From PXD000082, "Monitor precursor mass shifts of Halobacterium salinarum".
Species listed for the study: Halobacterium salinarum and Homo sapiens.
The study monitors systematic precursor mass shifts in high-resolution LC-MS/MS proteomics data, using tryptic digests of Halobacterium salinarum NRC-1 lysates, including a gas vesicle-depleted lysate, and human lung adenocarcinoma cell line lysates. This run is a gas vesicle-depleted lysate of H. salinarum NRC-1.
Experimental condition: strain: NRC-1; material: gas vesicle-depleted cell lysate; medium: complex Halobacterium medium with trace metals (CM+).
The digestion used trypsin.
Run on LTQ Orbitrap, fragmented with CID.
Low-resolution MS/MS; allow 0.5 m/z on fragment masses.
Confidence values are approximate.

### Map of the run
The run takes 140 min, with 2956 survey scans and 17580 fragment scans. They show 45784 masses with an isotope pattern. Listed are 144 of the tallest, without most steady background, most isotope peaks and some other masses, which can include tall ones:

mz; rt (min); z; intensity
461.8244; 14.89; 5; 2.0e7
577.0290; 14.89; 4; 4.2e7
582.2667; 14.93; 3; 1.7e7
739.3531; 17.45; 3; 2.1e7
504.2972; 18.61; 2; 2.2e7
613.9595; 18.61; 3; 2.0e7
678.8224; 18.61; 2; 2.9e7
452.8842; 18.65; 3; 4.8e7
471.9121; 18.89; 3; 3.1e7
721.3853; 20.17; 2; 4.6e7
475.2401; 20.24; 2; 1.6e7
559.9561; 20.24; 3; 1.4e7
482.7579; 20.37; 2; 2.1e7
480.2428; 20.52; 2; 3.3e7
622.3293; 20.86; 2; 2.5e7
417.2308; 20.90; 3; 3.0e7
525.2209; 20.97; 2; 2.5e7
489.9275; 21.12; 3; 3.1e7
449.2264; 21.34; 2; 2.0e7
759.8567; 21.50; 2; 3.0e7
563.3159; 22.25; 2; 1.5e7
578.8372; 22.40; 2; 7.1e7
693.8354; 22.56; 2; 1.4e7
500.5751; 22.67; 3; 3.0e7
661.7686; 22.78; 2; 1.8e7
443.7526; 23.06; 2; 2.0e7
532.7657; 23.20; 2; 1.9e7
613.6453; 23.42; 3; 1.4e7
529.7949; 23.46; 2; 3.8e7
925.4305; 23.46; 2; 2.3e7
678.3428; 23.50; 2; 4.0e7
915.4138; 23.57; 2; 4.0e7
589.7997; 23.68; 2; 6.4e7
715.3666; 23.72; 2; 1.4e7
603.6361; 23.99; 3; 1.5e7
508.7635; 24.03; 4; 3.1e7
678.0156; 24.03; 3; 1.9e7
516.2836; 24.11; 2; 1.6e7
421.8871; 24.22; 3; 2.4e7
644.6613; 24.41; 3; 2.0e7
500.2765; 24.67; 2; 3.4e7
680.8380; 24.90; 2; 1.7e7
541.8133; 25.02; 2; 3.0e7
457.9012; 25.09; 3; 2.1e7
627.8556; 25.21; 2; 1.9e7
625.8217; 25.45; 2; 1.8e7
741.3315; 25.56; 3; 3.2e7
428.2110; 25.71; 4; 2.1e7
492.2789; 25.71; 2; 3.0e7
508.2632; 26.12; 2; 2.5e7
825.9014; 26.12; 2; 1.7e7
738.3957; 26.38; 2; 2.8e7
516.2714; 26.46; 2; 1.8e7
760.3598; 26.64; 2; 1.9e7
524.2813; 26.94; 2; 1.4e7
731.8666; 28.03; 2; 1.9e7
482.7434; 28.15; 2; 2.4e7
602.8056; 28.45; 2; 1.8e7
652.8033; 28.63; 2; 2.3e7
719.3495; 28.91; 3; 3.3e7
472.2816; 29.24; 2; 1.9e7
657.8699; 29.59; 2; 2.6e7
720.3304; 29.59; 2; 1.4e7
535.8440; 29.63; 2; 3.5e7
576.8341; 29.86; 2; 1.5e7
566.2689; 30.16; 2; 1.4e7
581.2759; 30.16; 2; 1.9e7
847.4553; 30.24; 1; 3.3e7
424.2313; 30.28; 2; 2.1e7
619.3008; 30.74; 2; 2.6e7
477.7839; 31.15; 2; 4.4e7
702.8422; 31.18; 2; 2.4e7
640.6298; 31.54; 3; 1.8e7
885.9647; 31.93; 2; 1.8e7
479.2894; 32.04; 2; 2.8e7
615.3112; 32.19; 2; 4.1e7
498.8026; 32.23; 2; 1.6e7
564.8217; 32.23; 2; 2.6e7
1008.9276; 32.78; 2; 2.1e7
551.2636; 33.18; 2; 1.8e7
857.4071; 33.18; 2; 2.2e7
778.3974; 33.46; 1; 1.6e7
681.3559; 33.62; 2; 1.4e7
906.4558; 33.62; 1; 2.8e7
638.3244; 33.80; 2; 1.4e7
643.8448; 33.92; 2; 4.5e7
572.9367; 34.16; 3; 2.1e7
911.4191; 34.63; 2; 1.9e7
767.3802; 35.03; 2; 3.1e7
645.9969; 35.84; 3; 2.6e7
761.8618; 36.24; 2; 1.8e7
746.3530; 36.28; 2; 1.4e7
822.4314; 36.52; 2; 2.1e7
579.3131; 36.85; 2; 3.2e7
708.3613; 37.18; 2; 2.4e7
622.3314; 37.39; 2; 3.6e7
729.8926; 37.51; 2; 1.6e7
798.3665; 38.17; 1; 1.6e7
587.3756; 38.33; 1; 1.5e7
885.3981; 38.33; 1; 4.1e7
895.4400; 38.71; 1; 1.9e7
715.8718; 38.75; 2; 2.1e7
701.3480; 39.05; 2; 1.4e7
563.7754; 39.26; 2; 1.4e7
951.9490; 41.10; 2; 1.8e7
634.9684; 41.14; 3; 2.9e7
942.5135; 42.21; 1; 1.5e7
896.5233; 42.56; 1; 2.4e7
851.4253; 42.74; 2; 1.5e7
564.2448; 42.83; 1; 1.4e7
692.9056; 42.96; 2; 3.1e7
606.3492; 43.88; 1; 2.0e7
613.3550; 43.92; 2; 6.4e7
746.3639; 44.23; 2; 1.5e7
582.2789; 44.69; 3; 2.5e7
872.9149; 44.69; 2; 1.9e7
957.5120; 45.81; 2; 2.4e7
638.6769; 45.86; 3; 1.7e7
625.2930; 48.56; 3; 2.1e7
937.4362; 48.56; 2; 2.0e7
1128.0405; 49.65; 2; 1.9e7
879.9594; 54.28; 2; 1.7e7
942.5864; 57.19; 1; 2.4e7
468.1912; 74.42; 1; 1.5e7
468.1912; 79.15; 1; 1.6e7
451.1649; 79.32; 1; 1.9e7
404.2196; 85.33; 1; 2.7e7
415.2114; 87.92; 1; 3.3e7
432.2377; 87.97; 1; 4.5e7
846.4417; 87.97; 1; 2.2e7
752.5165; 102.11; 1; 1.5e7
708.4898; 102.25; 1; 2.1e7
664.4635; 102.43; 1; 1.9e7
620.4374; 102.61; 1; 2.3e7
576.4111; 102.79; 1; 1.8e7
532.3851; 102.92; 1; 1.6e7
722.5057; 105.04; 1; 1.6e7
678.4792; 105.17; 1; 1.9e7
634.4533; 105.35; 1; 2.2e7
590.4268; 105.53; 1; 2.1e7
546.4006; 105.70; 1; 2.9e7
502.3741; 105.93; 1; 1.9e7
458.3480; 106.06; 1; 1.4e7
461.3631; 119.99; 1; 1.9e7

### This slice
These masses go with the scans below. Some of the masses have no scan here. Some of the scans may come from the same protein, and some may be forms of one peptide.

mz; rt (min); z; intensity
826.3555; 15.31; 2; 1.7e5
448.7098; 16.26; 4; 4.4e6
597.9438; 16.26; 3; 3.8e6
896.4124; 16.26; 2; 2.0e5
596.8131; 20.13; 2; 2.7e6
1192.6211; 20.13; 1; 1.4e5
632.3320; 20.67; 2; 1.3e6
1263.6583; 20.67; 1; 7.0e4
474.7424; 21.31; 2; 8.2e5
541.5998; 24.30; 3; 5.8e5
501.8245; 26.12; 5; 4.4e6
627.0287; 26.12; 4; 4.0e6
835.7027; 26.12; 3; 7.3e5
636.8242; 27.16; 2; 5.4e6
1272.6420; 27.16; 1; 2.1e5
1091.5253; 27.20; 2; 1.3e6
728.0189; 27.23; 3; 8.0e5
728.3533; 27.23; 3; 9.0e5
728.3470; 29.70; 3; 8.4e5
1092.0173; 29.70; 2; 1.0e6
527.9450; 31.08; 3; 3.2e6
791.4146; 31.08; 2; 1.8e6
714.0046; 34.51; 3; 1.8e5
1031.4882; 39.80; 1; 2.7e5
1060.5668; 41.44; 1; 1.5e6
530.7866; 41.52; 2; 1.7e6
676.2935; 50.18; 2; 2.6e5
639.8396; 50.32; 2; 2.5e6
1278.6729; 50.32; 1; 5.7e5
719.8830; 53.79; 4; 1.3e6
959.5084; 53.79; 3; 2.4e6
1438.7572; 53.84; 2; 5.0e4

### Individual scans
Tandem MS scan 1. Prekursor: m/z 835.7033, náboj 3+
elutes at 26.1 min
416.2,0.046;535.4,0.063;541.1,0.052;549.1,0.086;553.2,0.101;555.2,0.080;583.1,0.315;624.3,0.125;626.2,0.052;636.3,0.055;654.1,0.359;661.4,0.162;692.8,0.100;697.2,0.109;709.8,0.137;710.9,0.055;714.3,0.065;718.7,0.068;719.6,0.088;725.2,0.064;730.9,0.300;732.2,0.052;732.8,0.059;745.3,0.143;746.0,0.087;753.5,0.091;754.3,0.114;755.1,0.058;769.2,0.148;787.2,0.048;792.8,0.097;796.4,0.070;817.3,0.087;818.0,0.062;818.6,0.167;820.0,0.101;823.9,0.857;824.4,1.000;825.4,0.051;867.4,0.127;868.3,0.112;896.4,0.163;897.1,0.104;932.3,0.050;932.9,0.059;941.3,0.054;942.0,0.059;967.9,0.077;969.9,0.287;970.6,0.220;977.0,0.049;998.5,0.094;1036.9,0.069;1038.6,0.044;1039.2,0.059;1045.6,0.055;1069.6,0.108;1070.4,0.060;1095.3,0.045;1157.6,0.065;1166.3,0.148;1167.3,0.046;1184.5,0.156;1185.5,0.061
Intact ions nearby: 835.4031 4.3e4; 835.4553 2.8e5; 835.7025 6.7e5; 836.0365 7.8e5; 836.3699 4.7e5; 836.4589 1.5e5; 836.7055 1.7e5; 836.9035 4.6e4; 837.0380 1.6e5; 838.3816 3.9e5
Peptide: EADNHFEAQAAHDAMNEAHGALR (99%)
Assignments: 416.2 is y4, 549.1 is b5-H2O or y16-H2O+++, 553.2 is y5, 624.3 is y6, 661.4 is y12++ or b12++, 692.8 is y19+++, 709.8 is b13-H2O++, 714.3 is b6, 718.7 is b13++, 730.9 is y20+++, 732.2 is y14++, 745.3 is b14-H2O++, 753.5 is y7, 754.3 is b14++, 769.2 is y21+++, 792.8 is y22+++, 796.4 is y15++, 820.0 is b15++, 867.4 is y8, 896.4 is y17++, 941.3 is b17++, 969.9 is y18++, 977.0 is b18++, 998.5 is y9, 1038.6 is y19++, 1069.6 is y10, 1070.4 is y10 iso1, 1166.3 is b22++, 1184.5 is y11 or b11

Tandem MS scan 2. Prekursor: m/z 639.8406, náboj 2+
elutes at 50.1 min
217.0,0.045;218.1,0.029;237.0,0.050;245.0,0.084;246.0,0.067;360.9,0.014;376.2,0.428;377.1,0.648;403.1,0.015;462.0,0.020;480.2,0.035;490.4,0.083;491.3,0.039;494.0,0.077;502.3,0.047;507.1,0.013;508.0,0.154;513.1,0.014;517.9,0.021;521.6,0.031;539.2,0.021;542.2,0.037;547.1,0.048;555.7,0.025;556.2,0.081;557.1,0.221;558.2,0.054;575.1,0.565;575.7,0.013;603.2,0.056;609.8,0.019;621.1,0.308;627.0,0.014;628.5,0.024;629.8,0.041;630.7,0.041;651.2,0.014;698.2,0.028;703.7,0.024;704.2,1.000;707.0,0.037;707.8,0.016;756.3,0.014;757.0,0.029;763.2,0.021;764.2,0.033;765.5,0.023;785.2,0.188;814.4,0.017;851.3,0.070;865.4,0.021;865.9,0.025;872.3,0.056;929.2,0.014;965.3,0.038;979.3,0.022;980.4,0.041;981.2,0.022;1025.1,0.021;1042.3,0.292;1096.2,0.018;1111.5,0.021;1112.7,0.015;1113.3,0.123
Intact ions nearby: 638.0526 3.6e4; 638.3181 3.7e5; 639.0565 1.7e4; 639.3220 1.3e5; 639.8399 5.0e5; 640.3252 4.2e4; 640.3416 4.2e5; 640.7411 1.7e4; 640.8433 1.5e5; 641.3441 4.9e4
Peptide: AIENFPISGIAF (99%)
Assignments: 237.0 is y2, 494.0 is y5, 547.1 is a5, 557.1 is b5-H2O, 575.1 is b5, 704.2 is y7, 785.2 is b7, 851.3 is y8, 872.3 is b8, 965.3 is y9, 1042.3 is b10, 1113.3 is b11

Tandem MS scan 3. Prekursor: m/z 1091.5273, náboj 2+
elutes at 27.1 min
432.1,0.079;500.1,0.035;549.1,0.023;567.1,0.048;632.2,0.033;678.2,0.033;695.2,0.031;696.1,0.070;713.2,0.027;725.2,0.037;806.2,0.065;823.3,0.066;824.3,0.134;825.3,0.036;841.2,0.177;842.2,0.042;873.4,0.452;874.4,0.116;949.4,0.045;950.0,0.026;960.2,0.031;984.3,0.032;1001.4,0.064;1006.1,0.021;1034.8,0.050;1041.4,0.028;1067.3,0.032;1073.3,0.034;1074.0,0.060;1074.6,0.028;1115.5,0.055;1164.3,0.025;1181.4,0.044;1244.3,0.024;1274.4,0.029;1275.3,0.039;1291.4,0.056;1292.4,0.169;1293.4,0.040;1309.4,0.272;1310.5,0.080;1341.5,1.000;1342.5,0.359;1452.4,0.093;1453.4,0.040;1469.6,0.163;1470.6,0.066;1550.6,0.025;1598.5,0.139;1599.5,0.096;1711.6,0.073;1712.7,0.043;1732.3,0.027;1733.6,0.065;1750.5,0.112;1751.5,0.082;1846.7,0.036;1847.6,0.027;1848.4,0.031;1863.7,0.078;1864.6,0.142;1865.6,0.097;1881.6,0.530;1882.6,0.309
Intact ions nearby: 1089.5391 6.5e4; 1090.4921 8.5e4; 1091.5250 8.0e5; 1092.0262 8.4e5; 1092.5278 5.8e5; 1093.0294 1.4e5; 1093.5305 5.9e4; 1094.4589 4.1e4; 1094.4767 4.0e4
Peptide: NGLGEIEQPENQPGSSIMPGK (99%)
Assignments: 432.1 is y4, 567.1 is b6-NH3, 632.2 is y6, 695.2 is b7-H2O, 696.1 is b7-NH3, 713.2 is b7, 823.3 is b8-H2O, 824.3 is b8-NH3, 825.3 is b8-NH3 iso1, 841.2 is b8, 842.2 is b8 iso1, 873.4 is y9, 874.4 is y9 iso1, 949.4 is y18++, 984.3 is y10-NH3, 1001.4 is y10, 1006.1 is y19++, 1067.3 is b10, 1115.5 is y11, 1164.3 is b11-NH3, 1181.4 is b11, 1244.3 is y12, 1291.4 is b12-H2O, 1292.4 is b12-NH3, 1293.4 is b12-NH3 iso1, 1309.4 is b12, 1310.5 is b12 iso1, 1341.5 is y13, 1342.5 is y13 iso1, 1452.4 is y14-NH3, 1453.4 is y14-NH3 iso1, 1469.6 is y14, 1470.6 is y14 iso1, 1550.6 is b15, 1598.5 is y15, 1599.5 is y15 iso1, 1711.6 is y16, 1712.7 is y16 iso1, 1733.6 is b17-NH3, 1750.5 is b17, 1751.5 is b17 iso1, 1863.7 is b18-H2O, 1864.6 is b18-NH3, 1865.6 is b18-NH3 iso1, 1881.6 is b18, 1882.6 is b18 iso1

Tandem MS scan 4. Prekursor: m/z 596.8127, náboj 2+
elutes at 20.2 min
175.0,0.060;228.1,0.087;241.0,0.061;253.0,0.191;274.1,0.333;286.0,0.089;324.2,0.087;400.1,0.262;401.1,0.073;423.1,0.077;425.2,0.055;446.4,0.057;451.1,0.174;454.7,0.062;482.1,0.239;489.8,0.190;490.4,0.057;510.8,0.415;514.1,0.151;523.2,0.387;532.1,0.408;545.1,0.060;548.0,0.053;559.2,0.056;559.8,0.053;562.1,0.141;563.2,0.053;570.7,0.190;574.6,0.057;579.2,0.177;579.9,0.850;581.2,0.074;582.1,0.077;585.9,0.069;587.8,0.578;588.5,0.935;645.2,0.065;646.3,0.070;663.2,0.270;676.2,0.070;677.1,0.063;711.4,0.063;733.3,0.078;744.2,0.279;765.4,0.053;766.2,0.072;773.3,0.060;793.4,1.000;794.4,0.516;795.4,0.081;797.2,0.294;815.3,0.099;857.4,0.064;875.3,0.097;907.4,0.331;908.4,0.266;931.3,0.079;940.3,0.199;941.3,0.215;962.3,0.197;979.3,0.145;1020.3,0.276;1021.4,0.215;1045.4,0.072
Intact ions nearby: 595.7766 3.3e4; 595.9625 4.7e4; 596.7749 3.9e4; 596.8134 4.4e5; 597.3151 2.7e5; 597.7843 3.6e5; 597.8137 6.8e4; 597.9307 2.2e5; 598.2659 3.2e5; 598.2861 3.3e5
Peptide: TALNPTIGYDK (98%)
Assignments: 286.0 is b3, 400.1 is b4, 401.1 is b4 iso1, 425.2 is y3, 482.1 is y4, 510.8 is y9++, 581.2 is b6-NH3, 587.8 is precursor-H2O++, 711.4 is b7, 793.4 is y7, 794.4 is y7 iso1, 907.4 is y8, 931.3 is b9

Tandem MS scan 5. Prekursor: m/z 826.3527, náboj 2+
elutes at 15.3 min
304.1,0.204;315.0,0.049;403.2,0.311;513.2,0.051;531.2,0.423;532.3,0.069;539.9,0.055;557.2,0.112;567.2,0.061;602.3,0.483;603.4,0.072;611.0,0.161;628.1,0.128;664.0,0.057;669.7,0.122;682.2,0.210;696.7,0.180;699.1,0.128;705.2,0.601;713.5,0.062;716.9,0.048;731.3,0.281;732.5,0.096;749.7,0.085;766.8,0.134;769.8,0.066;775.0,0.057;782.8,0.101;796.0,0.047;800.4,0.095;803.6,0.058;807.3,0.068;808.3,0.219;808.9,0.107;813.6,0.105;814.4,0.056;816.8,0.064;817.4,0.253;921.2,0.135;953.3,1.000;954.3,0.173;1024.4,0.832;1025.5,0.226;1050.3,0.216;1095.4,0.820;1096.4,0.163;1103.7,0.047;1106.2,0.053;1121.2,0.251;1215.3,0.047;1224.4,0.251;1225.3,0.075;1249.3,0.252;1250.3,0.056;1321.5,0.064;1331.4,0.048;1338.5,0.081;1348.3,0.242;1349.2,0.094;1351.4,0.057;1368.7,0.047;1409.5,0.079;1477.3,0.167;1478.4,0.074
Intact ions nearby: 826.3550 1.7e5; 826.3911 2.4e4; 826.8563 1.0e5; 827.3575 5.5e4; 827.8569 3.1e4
Peptide: unassigned

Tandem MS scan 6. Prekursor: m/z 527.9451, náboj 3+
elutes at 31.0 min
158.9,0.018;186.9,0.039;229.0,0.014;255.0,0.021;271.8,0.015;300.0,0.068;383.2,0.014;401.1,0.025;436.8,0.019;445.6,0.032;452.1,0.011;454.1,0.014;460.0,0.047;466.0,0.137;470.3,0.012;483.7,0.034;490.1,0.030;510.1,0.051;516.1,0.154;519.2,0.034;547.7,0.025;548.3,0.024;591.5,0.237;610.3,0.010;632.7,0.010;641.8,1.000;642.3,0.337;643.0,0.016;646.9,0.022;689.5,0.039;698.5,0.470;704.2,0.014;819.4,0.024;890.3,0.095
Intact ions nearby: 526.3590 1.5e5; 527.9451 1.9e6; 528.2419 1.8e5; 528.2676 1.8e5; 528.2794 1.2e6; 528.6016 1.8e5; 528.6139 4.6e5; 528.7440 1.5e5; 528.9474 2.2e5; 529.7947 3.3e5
Peptide: DAITSDGLLDHVVAR (90%)
Assignments: 186.9 is b2, 300.0 is b3, 401.1 is b4, 466.0 is y13+++, 490.1 is y9++, 547.7 is y10++, 591.5 is y11++, 641.8 is y12++, 689.5 is y13-H2O++, 698.5 is y13++

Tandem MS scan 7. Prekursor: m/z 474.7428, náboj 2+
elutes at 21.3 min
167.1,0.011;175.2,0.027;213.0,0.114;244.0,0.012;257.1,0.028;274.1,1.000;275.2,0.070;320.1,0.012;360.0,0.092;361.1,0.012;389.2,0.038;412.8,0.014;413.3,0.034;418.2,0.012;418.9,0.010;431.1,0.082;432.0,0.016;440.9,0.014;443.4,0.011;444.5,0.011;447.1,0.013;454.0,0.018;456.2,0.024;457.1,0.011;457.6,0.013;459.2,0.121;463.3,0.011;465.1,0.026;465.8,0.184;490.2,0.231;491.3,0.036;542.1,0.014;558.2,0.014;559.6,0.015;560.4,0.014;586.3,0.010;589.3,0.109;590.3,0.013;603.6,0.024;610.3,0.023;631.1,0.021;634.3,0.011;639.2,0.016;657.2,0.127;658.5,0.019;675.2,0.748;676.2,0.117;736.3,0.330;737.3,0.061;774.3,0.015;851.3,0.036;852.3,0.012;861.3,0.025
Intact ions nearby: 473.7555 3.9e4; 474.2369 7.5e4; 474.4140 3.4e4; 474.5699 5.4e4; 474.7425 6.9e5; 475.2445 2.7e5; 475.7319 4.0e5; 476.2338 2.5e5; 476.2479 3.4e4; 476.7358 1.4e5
Peptide: PDFVTDVR (99%)
Assignments: 175.2 is y1, 213.0 is b2, 257.1 is y2-NH3, 274.1 is y2, 360.0 is b3, 361.1 is b3 iso1, 389.2 is y3, 431.1 is a4, 459.2 is b4, 465.8 is precursor-H2O++, 490.2 is y4, 491.3 is y4 iso1, 589.3 is y5, 590.3 is y5 iso1, 657.2 is b6-H2O, 675.2 is b6, 676.2 is b6 iso1, 736.3 is y6, 737.3 is y6 iso1, 851.3 is y7, 852.3 is y7 iso1

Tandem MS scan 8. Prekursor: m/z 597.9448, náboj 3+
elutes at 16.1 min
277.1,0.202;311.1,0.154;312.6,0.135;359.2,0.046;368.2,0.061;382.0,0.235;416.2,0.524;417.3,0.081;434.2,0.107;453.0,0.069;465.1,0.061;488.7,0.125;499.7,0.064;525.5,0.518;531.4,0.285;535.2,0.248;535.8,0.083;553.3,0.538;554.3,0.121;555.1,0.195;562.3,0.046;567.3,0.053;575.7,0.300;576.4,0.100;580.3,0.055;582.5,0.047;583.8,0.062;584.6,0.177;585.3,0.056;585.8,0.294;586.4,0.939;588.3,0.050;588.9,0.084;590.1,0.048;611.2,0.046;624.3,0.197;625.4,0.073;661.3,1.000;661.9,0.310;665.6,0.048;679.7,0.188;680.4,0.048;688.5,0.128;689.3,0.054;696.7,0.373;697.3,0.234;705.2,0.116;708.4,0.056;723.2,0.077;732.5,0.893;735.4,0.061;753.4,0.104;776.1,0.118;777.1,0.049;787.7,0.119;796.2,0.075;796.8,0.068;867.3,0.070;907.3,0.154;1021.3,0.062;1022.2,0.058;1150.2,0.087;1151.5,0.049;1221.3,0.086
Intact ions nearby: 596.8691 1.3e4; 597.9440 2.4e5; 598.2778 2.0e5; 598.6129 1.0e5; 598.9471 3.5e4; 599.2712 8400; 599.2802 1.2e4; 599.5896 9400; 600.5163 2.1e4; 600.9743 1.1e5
Relative to scan 1, the neutral mass is about 713.28 Da lighter. The peaks in common include scan 1's y4, y5, y6, y7, y8, y14++ and y15++. Moved by the same mass, divided by the ion's charge: scan 1's y21+++ to 531.4 (y15+++ here), y22+++ to 555.1 (y16+++ here).
Peptide: EAQAAHDAMNEAHGALR (99%)
Assignments: 277.1 is y5++, 311.1 is b3-H2O, 312.6 is y6++, 359.2 is y3, 382.0 is b4-H2O, 416.2 is y4, 417.3 is y4 iso1, 434.2 is y8++, 465.1 is y13+++, 488.7 is y14+++, 499.7 is y9++, 531.4 is y15+++, 535.2 is y10++ or y5-H2O, 553.3 is y5, 554.3 is y5 iso1, 555.1 is y16+++, 575.7 is b11-H2O++, 583.8 is y11-H2O++, 584.6 is b11++ or y11-NH3++, 624.3 is y6, 625.4 is y6 iso1, 661.3 is y12++, 679.7 is b13-H2O++, 696.7 is y13++, 705.2 is b7-H2O, 708.4 is b14-H2O++, 723.2 is b7, 732.5 is y14++, 735.4 is y7-H2O, 753.4 is y7, 796.2 is y15++, 867.3 is y8, 907.3 is b9-H2O, 1021.3 is b10-H2O, 1151.5 is b11-NH3

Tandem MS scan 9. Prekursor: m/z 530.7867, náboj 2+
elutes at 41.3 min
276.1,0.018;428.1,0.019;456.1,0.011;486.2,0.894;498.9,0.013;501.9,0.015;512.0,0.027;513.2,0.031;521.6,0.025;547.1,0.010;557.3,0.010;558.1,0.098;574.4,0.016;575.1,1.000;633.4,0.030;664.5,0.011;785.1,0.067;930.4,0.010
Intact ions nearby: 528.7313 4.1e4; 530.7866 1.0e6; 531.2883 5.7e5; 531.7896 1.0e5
Relative to scan 2, the neutral mass is about 218.11 Da lighter. The peaks in common include that scan's b5 and b7. Shifted by that mass: that scan's y5 to 276.1 (y3 here), y7 to 486.2 (y5 here), y8 to 633.4 (y6 here).
Peptide: AIENFPISGI (85%)
Assignments: 276.1 is y3, 486.2 is y5, 521.6 is precursor-H2O++, 558.1 is b5-NH3, 575.1 is b5, 633.4 is y6, 785.1 is b7

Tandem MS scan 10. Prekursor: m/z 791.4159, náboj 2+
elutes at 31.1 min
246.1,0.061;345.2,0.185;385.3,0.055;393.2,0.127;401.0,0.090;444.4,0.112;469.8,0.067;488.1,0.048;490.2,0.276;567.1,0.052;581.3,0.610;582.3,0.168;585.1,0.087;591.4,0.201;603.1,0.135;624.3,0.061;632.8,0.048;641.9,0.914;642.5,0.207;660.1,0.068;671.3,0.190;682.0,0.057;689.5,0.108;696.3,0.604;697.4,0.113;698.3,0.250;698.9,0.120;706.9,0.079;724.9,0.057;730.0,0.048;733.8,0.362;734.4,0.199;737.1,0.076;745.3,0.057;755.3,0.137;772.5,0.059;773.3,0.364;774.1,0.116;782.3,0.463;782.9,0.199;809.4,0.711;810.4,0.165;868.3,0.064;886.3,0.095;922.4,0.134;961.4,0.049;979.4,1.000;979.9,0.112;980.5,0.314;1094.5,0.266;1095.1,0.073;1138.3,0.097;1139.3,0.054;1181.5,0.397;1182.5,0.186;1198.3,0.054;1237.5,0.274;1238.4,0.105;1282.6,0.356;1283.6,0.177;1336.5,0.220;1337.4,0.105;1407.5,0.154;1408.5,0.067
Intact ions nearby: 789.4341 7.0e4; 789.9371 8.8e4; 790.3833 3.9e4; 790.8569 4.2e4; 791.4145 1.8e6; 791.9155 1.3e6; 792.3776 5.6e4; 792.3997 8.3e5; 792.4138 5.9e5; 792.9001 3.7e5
Same neutral mass as scan 6, in a different charge state and at about the same time. Recurring here: scan 6's b4, y9++, y11++, y12++ and y13++.
Peptide: DAITSDGLLDHVVAR (99%)
Assignments: 246.1 is y2, 345.2 is y3, 401.0 is b4, 444.4 is y4, 488.1 is b5, 490.2 is y9++, 581.3 is y5, 582.3 is y5 iso1, 585.1 is b6-H2O, 591.4 is y11++, 603.1 is b6, 632.8 is y12-H2O++, 641.9 is y12++, 660.1 is b7, 696.3 is y6, 697.4 is y6 iso1, 698.3 is y13++, 724.9 is y14-H2O++, 733.8 is y14++, 745.3 is a8, 755.3 is b8-H2O, 773.3 is b8, 782.3 is precursor-H2O++, 809.4 is y7, 810.4 is y7 iso1, 868.3 is b9-H2O, 886.3 is b9, 922.4 is y8, 961.4 is y9-H2O, 979.4 is y9, 1094.5 is y10, 1181.5 is y11, 1182.5 is y11 iso1, 1237.5 is b12, 1238.4 is b12 iso1, 1282.6 is y12, 1283.6 is y12 iso1, 1336.5 is b13, 1337.4 is b13 iso1, 1407.5 is b14, 1408.5 is b14 iso1

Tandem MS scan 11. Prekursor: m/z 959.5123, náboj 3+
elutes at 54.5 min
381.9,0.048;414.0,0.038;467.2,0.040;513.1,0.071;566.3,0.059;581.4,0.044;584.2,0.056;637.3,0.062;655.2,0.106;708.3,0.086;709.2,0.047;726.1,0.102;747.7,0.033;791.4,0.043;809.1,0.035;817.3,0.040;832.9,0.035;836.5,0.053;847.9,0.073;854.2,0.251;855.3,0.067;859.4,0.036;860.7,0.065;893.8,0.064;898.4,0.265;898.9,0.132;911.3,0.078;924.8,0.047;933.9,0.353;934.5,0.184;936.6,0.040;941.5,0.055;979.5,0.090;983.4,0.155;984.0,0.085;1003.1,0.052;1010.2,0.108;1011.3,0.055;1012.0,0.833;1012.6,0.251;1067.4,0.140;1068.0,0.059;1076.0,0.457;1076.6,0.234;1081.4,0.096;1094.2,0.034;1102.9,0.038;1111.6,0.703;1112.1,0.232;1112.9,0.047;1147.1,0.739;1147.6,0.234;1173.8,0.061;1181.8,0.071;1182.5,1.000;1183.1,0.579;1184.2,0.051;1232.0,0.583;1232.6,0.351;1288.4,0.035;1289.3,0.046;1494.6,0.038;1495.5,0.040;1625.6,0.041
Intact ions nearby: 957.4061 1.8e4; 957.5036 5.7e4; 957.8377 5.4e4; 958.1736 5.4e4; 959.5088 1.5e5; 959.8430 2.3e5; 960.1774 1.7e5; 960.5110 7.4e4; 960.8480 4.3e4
Compared with scan 10, this peptide measures about 1294.70 Da heavier. The peaks in common include that scan's y5, y7 and y9.
Peptide: GAGDIVAAAQGVATIDAITSDGLLDHVVAR (99%)
Assignments: 414.0 is b5, 513.1 is b6, 566.3 is b7-H2O, 581.4 is y5, 584.2 is b7, 637.3 is b8-H2O, 655.2 is b8, 708.3 is b9-H2O, 709.2 is b9-H2O iso1, 726.1 is b9, 809.1 is y7, 847.9 is y16++, 854.2 is b10, 855.3 is b10 iso1, 859.4 is y26+++, 898.4 is y17++, 911.3 is b11, 924.8 is y18-H2O++, 933.9 is y18++, 979.5 is y9, 983.4 is y19++, 1010.2 is b12, 1011.3 is b12 iso1, 1012.0 is y20++, 1067.4 is y21-NH3++ or y21-H2O++, 1076.0 is y21++, 1081.4 is b13, 1111.6 is y22++, 1147.1 is y23++, 1182.5 is b14 or y24++, 1232.0 is y25++

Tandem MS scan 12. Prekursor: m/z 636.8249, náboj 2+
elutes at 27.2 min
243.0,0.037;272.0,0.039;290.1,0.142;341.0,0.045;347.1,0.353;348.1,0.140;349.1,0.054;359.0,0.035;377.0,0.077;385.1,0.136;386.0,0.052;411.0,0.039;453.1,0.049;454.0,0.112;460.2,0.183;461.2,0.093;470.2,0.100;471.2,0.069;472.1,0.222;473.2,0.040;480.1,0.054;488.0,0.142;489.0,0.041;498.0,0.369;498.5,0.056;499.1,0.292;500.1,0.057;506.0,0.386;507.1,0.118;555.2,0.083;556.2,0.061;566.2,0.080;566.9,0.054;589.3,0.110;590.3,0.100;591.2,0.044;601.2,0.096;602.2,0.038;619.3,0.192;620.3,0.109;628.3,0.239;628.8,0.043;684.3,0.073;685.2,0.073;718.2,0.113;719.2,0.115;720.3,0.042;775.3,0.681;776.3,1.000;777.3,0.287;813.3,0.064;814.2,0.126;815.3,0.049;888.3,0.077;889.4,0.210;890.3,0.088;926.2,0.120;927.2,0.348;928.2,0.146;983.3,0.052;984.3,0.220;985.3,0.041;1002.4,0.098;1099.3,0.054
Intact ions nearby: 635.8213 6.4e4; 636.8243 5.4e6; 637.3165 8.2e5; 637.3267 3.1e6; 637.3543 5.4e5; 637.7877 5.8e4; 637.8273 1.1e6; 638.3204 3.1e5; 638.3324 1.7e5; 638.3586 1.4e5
Peptide: AAELLGEEIGDR (99%)
Assignments: 290.1 is y2, 347.1 is y3, 385.1 is b4, 460.2 is y4, 470.2 is a5, 480.1 is b5-H2O, 498.0 is b5, 555.2 is b6, 589.3 is y5, 601.2 is y11++, 684.3 is b7, 718.2 is y6, 775.3 is y7, 813.3 is b8, 888.3 is y8, 926.2 is b9

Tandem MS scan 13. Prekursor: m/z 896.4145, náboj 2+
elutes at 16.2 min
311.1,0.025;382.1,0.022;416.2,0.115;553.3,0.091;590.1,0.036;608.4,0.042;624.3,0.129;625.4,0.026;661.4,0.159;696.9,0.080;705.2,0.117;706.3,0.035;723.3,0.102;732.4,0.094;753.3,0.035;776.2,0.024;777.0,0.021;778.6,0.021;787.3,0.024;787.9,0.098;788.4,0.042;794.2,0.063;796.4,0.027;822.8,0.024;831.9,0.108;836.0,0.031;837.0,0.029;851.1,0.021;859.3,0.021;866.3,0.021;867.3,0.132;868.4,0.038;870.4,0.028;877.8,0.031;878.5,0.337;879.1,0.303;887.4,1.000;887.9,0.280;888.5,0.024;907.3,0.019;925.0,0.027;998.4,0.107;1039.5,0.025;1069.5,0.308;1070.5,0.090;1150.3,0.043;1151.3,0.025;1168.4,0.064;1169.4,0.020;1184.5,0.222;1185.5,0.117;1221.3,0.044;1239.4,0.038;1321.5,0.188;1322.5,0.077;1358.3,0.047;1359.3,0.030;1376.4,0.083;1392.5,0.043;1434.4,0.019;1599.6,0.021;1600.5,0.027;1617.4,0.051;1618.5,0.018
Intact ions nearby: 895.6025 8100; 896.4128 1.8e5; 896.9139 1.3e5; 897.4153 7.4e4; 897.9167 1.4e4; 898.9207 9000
The same neutral mass as scan 8, at another charge and at about the same time. Recurring here: that scan's y5, y6, y7, y8, y12++, y13++, y14++ and y15++.
Peptide: EAQAAHDAMNEAHGALR (99%)
Assignments: 311.1 is b3-H2O, 382.1 is b4-H2O, 416.2 is y4, 553.3 is y5, 590.1 is b6-H2O, 624.3 is y6, 625.4 is y6 iso1, 661.4 is y12++, 696.9 is y13++, 705.2 is b7-H2O, 723.3 is b7, 732.4 is y14++, 753.3 is y7, 776.2 is b8-H2O, 787.3 is y15-H2O++, 794.2 is b8, 796.4 is y15++, 822.8 is y16-H2O++, 831.9 is y16++, 867.3 is y8, 868.4 is y8 iso1, 887.4 is precursor-H2O++, 907.3 is b9-H2O, 998.4 is y9, 1069.5 is y10, 1070.5 is y10 iso1, 1168.4 is b11, 1169.4 is b11 iso1, 1184.5 is y11, 1185.5 is y11 iso1, 1221.3 is b12-H2O, 1239.4 is b12, 1321.5 is y12, 1322.5 is y12 iso1, 1376.4 is b13, 1392.5 is y13, 1599.6 is b16-H2O

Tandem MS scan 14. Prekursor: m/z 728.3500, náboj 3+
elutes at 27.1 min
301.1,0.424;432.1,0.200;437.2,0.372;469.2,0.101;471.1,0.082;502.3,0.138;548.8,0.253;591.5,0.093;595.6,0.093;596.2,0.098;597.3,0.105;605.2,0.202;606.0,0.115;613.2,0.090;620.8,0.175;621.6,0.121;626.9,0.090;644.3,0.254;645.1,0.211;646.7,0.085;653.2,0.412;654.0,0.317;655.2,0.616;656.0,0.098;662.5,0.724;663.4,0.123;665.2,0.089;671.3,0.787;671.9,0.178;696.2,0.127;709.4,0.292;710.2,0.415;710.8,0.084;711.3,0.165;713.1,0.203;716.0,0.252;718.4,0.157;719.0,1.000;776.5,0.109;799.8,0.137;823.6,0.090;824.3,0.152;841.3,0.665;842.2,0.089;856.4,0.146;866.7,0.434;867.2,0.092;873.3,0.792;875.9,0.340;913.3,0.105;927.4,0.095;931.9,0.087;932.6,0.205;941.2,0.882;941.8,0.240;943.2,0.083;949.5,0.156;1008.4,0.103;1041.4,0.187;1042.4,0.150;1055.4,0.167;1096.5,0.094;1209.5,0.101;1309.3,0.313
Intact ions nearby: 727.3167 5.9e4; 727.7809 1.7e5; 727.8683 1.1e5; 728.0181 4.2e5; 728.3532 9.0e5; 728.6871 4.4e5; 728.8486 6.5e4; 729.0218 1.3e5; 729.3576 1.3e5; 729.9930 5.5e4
Peptide: NGLGEIEQPENQPGSSIMPGK isolated at M+1 (90%)
Assignments: 301.1 is y3, 432.1 is y4, 437.2 is y9++, 471.1 is b5, 591.5 is b11++, 655.2 is b12++, 671.3 is y13++, 696.2 is b7-NH3, 713.1 is b7, 719.0 is y7, 799.8 is y15++, 824.3 is b8-NH3, 841.3 is b8, 842.2 is b8 iso1, 856.4 is y16++, 866.7 is b17-H2O++, 873.3 is y9, 875.9 is b17++, 941.2 is b18++, 949.5 is y18++, 1309.3 is b12

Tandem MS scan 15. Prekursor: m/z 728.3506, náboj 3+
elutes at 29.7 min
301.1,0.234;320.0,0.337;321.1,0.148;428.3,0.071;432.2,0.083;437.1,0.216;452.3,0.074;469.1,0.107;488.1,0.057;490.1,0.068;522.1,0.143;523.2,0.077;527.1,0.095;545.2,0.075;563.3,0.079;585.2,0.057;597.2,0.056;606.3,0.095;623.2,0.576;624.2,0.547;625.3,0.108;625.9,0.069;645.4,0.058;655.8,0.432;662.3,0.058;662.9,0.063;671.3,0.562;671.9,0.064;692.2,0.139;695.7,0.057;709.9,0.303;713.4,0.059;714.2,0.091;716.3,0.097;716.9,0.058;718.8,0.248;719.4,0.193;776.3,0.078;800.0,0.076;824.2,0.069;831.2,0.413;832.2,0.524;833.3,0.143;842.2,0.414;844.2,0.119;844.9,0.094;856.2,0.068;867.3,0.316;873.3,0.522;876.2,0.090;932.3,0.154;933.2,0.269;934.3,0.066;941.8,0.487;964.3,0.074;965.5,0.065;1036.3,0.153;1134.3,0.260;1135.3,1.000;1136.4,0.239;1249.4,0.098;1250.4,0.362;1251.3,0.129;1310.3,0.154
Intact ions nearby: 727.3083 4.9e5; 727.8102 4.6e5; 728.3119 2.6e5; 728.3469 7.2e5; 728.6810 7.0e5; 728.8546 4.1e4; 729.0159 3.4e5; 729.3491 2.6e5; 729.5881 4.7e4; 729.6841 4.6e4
Peptide: N(+0.98)GLGEIEQPENQPGSSIMPGK (90%)
Assignments: 301.1 is y3, 432.2 is y4, 437.1 is y9++, 545.2 is y5, 585.2 is b6, 623.2 is y12++, 655.8 is b12++, 662.3 is y13-H2O++, 671.3 is y13++, 714.2 is b7, 719.4 is y7, 776.3 is y8, 800.0 is y15++, 824.2 is b8-H2O, 842.2 is b8, 867.3 is b17-H2O++, 873.3 is y9, 876.2 is b17++, 941.8 is b18++

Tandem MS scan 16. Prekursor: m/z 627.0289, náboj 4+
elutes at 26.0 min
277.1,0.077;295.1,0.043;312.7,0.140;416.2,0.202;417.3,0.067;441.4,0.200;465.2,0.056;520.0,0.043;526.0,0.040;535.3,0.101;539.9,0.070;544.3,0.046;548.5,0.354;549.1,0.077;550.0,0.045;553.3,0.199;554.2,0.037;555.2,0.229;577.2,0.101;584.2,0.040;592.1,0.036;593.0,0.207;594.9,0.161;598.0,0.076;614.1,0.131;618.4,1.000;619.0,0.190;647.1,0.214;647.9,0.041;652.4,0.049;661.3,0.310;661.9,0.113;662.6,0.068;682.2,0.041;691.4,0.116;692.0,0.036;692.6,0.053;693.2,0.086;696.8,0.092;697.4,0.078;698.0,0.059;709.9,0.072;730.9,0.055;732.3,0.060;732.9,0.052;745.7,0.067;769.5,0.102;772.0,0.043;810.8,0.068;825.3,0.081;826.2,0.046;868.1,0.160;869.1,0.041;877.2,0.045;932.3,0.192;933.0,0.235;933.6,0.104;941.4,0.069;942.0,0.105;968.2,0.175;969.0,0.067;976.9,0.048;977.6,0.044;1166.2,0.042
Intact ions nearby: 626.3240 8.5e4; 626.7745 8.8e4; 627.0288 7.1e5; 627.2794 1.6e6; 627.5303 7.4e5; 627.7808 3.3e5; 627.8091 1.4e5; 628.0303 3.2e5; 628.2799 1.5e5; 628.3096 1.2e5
Same neutral mass as scan 1, in a different charge state and at about the same time. Shared peaks include that scan's b17++, b18++, b22++, y4, y5 and y14++.
Peptide: EADNHFEAQAAHDAMNEAHGALR (99%)
Assignments: 312.7 is y6++, 416.2 is y4, 417.3 is y4 iso1, 441.4 is b12+++ or y12+++, 535.3 is y5-H2O or y10++, 548.5 is b10-H2O++, 553.3 is y5, 554.2 is y5 iso1, 555.2 is y16+++, 593.0 is y11++ or b11++, 647.1 is y18+++, 661.3 is y12++ or b12++, 696.8 is y13++, 732.3 is y14++, 825.3 is b7-H2O, 826.2 is b7-H2O iso1, 868.1 is b16-H2O++, 932.3 is b17-H2O++, 941.4 is b17++, 968.2 is b18-H2O++, 976.9 is b18++, 1166.2 is b22++

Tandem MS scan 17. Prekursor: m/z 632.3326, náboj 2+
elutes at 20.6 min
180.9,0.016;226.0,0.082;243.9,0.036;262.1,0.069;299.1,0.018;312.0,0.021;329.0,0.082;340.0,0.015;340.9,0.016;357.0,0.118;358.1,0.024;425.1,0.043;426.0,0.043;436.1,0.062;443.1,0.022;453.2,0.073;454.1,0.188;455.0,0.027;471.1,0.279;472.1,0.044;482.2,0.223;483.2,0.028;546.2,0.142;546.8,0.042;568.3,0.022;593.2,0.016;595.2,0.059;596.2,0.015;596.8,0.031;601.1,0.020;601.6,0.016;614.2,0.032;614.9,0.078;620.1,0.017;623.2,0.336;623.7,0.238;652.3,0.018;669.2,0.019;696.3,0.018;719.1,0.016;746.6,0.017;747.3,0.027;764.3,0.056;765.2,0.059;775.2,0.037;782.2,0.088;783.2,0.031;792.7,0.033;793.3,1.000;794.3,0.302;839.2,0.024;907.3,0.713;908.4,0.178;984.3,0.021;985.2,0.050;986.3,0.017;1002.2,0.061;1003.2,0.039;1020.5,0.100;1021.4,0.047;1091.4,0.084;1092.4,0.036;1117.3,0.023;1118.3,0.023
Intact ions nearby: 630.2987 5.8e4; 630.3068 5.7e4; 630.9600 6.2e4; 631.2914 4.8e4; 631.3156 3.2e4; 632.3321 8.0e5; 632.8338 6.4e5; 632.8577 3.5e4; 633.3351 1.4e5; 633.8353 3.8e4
Against scan 4, this peptide measures about 71.04 Da heavier. Recurring here: scan 4's y3, y4, y7 and y8. Moved by the same mass, divided by the ion's charge: scan 4's b3 to 357.0 (b4 here), b4 to 471.1 (b5 here), b7 to 782.2 (b8 here), y9++ to 546.2 (y10++ here).
Peptide: ATALNPTIGYDK (99%)
Assignments: 226.0 is b3-H2O, 262.1 is y2, 329.0 is a4, 357.0 is b4, 358.1 is b4 iso1, 425.1 is y3, 443.1 is a5, 453.2 is b5-H2O, 454.1 is b5-NH3 or y8++, 471.1 is b5, 472.1 is b5 iso1, 482.2 is y4, 483.2 is y4 iso1, 546.2 is y10++, 568.3 is b6, 595.2 is y5, 596.2 is y5 iso1, 596.8 is y11++, 623.2 is precursor-H2O++, 669.2 is b7, 764.3 is b8-H2O, 765.2 is b8-NH3, 775.2 is y7-H2O, 782.2 is b8, 783.2 is b8 iso1, 793.3 is y7, 794.3 is y7 iso1, 839.2 is b9, 907.3 is y8, 908.4 is y8 iso1, 984.3 is b10-H2O, 1020.5 is y9, 1021.4 is y9 iso1, 1091.4 is y10, 1092.4 is y10 iso1, 1117.3 is b11

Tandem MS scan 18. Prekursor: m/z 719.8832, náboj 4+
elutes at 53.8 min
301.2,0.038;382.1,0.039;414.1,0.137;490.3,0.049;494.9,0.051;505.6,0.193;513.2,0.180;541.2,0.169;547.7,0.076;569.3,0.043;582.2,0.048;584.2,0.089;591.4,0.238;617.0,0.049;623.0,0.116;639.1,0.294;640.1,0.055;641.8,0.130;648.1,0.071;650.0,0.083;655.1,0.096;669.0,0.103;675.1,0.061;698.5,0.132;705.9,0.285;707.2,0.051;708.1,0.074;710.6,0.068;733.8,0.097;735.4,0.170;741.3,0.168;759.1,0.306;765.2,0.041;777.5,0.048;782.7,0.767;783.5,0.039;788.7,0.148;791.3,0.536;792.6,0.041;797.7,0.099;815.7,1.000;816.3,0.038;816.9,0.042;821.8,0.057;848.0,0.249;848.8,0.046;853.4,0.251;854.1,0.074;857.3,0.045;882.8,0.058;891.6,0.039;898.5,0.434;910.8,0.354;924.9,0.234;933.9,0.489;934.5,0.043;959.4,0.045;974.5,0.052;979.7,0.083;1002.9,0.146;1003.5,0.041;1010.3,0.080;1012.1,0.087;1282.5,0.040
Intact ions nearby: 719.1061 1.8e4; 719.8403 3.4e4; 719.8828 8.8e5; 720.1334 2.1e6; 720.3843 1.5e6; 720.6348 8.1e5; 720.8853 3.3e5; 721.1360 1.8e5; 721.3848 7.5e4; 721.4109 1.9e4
The same neutral mass as scan 11, at another charge. Shared peaks include scan 11's b7, b8, b12, y9, y16++, y17++, y18++ and y20++.
Peptide: GAGDIVAAAQGVATIDAITSDGLLDHVVAR (99%)
Assignments: 301.2 is b4, 414.1 is b5, 490.3 is y9++, 513.2 is b6, 541.2 is b13++, 584.2 is b7, 591.4 is y11++, 641.8 is y12++, 655.1 is b8, 698.5 is y13++ or a9, 705.9 is b16++, 741.3 is b17++, 791.3 is y15++, 848.0 is y16++, 898.5 is y17++, 933.9 is y18++, 974.5 is y19-H2O++, 979.7 is y9, 1010.3 is b12, 1012.1 is y20++, 1282.5 is y12

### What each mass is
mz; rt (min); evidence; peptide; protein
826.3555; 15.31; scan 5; unknown; -
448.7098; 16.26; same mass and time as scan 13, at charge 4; EAQAAHDAMNEAHGALR; fumC
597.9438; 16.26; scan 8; EAQAAHDAMNEAHGALR; fumC
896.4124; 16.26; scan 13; EAQAAHDAMNEAHGALR; fumC
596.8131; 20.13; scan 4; TALNPTIGYDK; fumC
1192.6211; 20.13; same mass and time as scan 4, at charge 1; TALNPTIGYDK; fumC
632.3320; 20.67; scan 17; ATALNPTIGYDK; fumC
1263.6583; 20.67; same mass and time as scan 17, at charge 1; ATALNPTIGYDK; fumC
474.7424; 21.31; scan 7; PDFVTDVR; Pyridoxal phosphate-dependent aminotransferase (Q9HPQ4)
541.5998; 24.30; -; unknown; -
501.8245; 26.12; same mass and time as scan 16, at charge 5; EADNHFEAQAAHDAMNEAHGALR; fumC
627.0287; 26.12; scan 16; EADNHFEAQAAHDAMNEAHGALR; fumC
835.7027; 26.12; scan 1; EADNHFEAQAAHDAMNEAHGALR; fumC
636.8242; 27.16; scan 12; AAELLGEEIGDR; fumC
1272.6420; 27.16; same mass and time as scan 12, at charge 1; AAELLGEEIGDR; fumC
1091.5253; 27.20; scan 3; NGLGEIEQPENQPGSSIMPGK; fumC
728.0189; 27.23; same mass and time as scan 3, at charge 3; NGLGEIEQPENQPGSSIMPGK; fumC
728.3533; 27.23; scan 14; NGLGEIEQPENQPGSSIMPGK isolated at M+1; fumC
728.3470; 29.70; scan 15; N(+0.98)GLGEIEQPENQPGSSIMPGK; fumC
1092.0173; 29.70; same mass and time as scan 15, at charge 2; N(+0.98)GLGEIEQPENQPGSSIMPGK; fumC
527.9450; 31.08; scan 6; DAITSDGLLDHVVAR; Pyridoxal phosphate-dependent aminotransferase (Q9HPQ4)
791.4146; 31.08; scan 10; DAITSDGLLDHVVAR; Pyridoxal phosphate-dependent aminotransferase (Q9HPQ4)
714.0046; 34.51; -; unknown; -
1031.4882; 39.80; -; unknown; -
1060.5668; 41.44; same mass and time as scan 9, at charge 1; AIENFPISGI; fumC
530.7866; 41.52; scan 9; AIENFPISGI; fumC
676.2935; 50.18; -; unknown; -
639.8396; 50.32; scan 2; AIENFPISGIAF; fumC
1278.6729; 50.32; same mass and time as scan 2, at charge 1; AIENFPISGIAF; fumC
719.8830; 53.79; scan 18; GAGDIVAAAQGVATIDAITSDGLLDHVVAR; Pyridoxal phosphate-dependent aminotransferase (Q9HPQ4)
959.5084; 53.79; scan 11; GAGDIVAAAQGVATIDAITSDGLLDHVVAR; Pyridoxal phosphate-dependent aminotransferase (Q9HPQ4)
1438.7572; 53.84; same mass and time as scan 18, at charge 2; GAGDIVAAAQGVATIDAITSDGLLDHVVAR; Pyridoxal phosphate-dependent aminotransferase (Q9HPQ4)

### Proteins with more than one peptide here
- Scans 1, 2, 3, 4, 8, 9, 12, 13, 14, 15, 16 and 17: 8 peptides of Fumarate hydratase class II (fumC, Q9HQ29). These scans cover residues 30-41, 115-126, 260-282, 304-324 and 409-420 of its 470 residues.
- Scans 6, 7, 10, 11 and 18: 3 peptides of Pyridoxal phosphate-dependent aminotransferase (VNG_1524C, Q9HPQ4). These scans cover residues 328-357 and 370-377 of its 458 residues.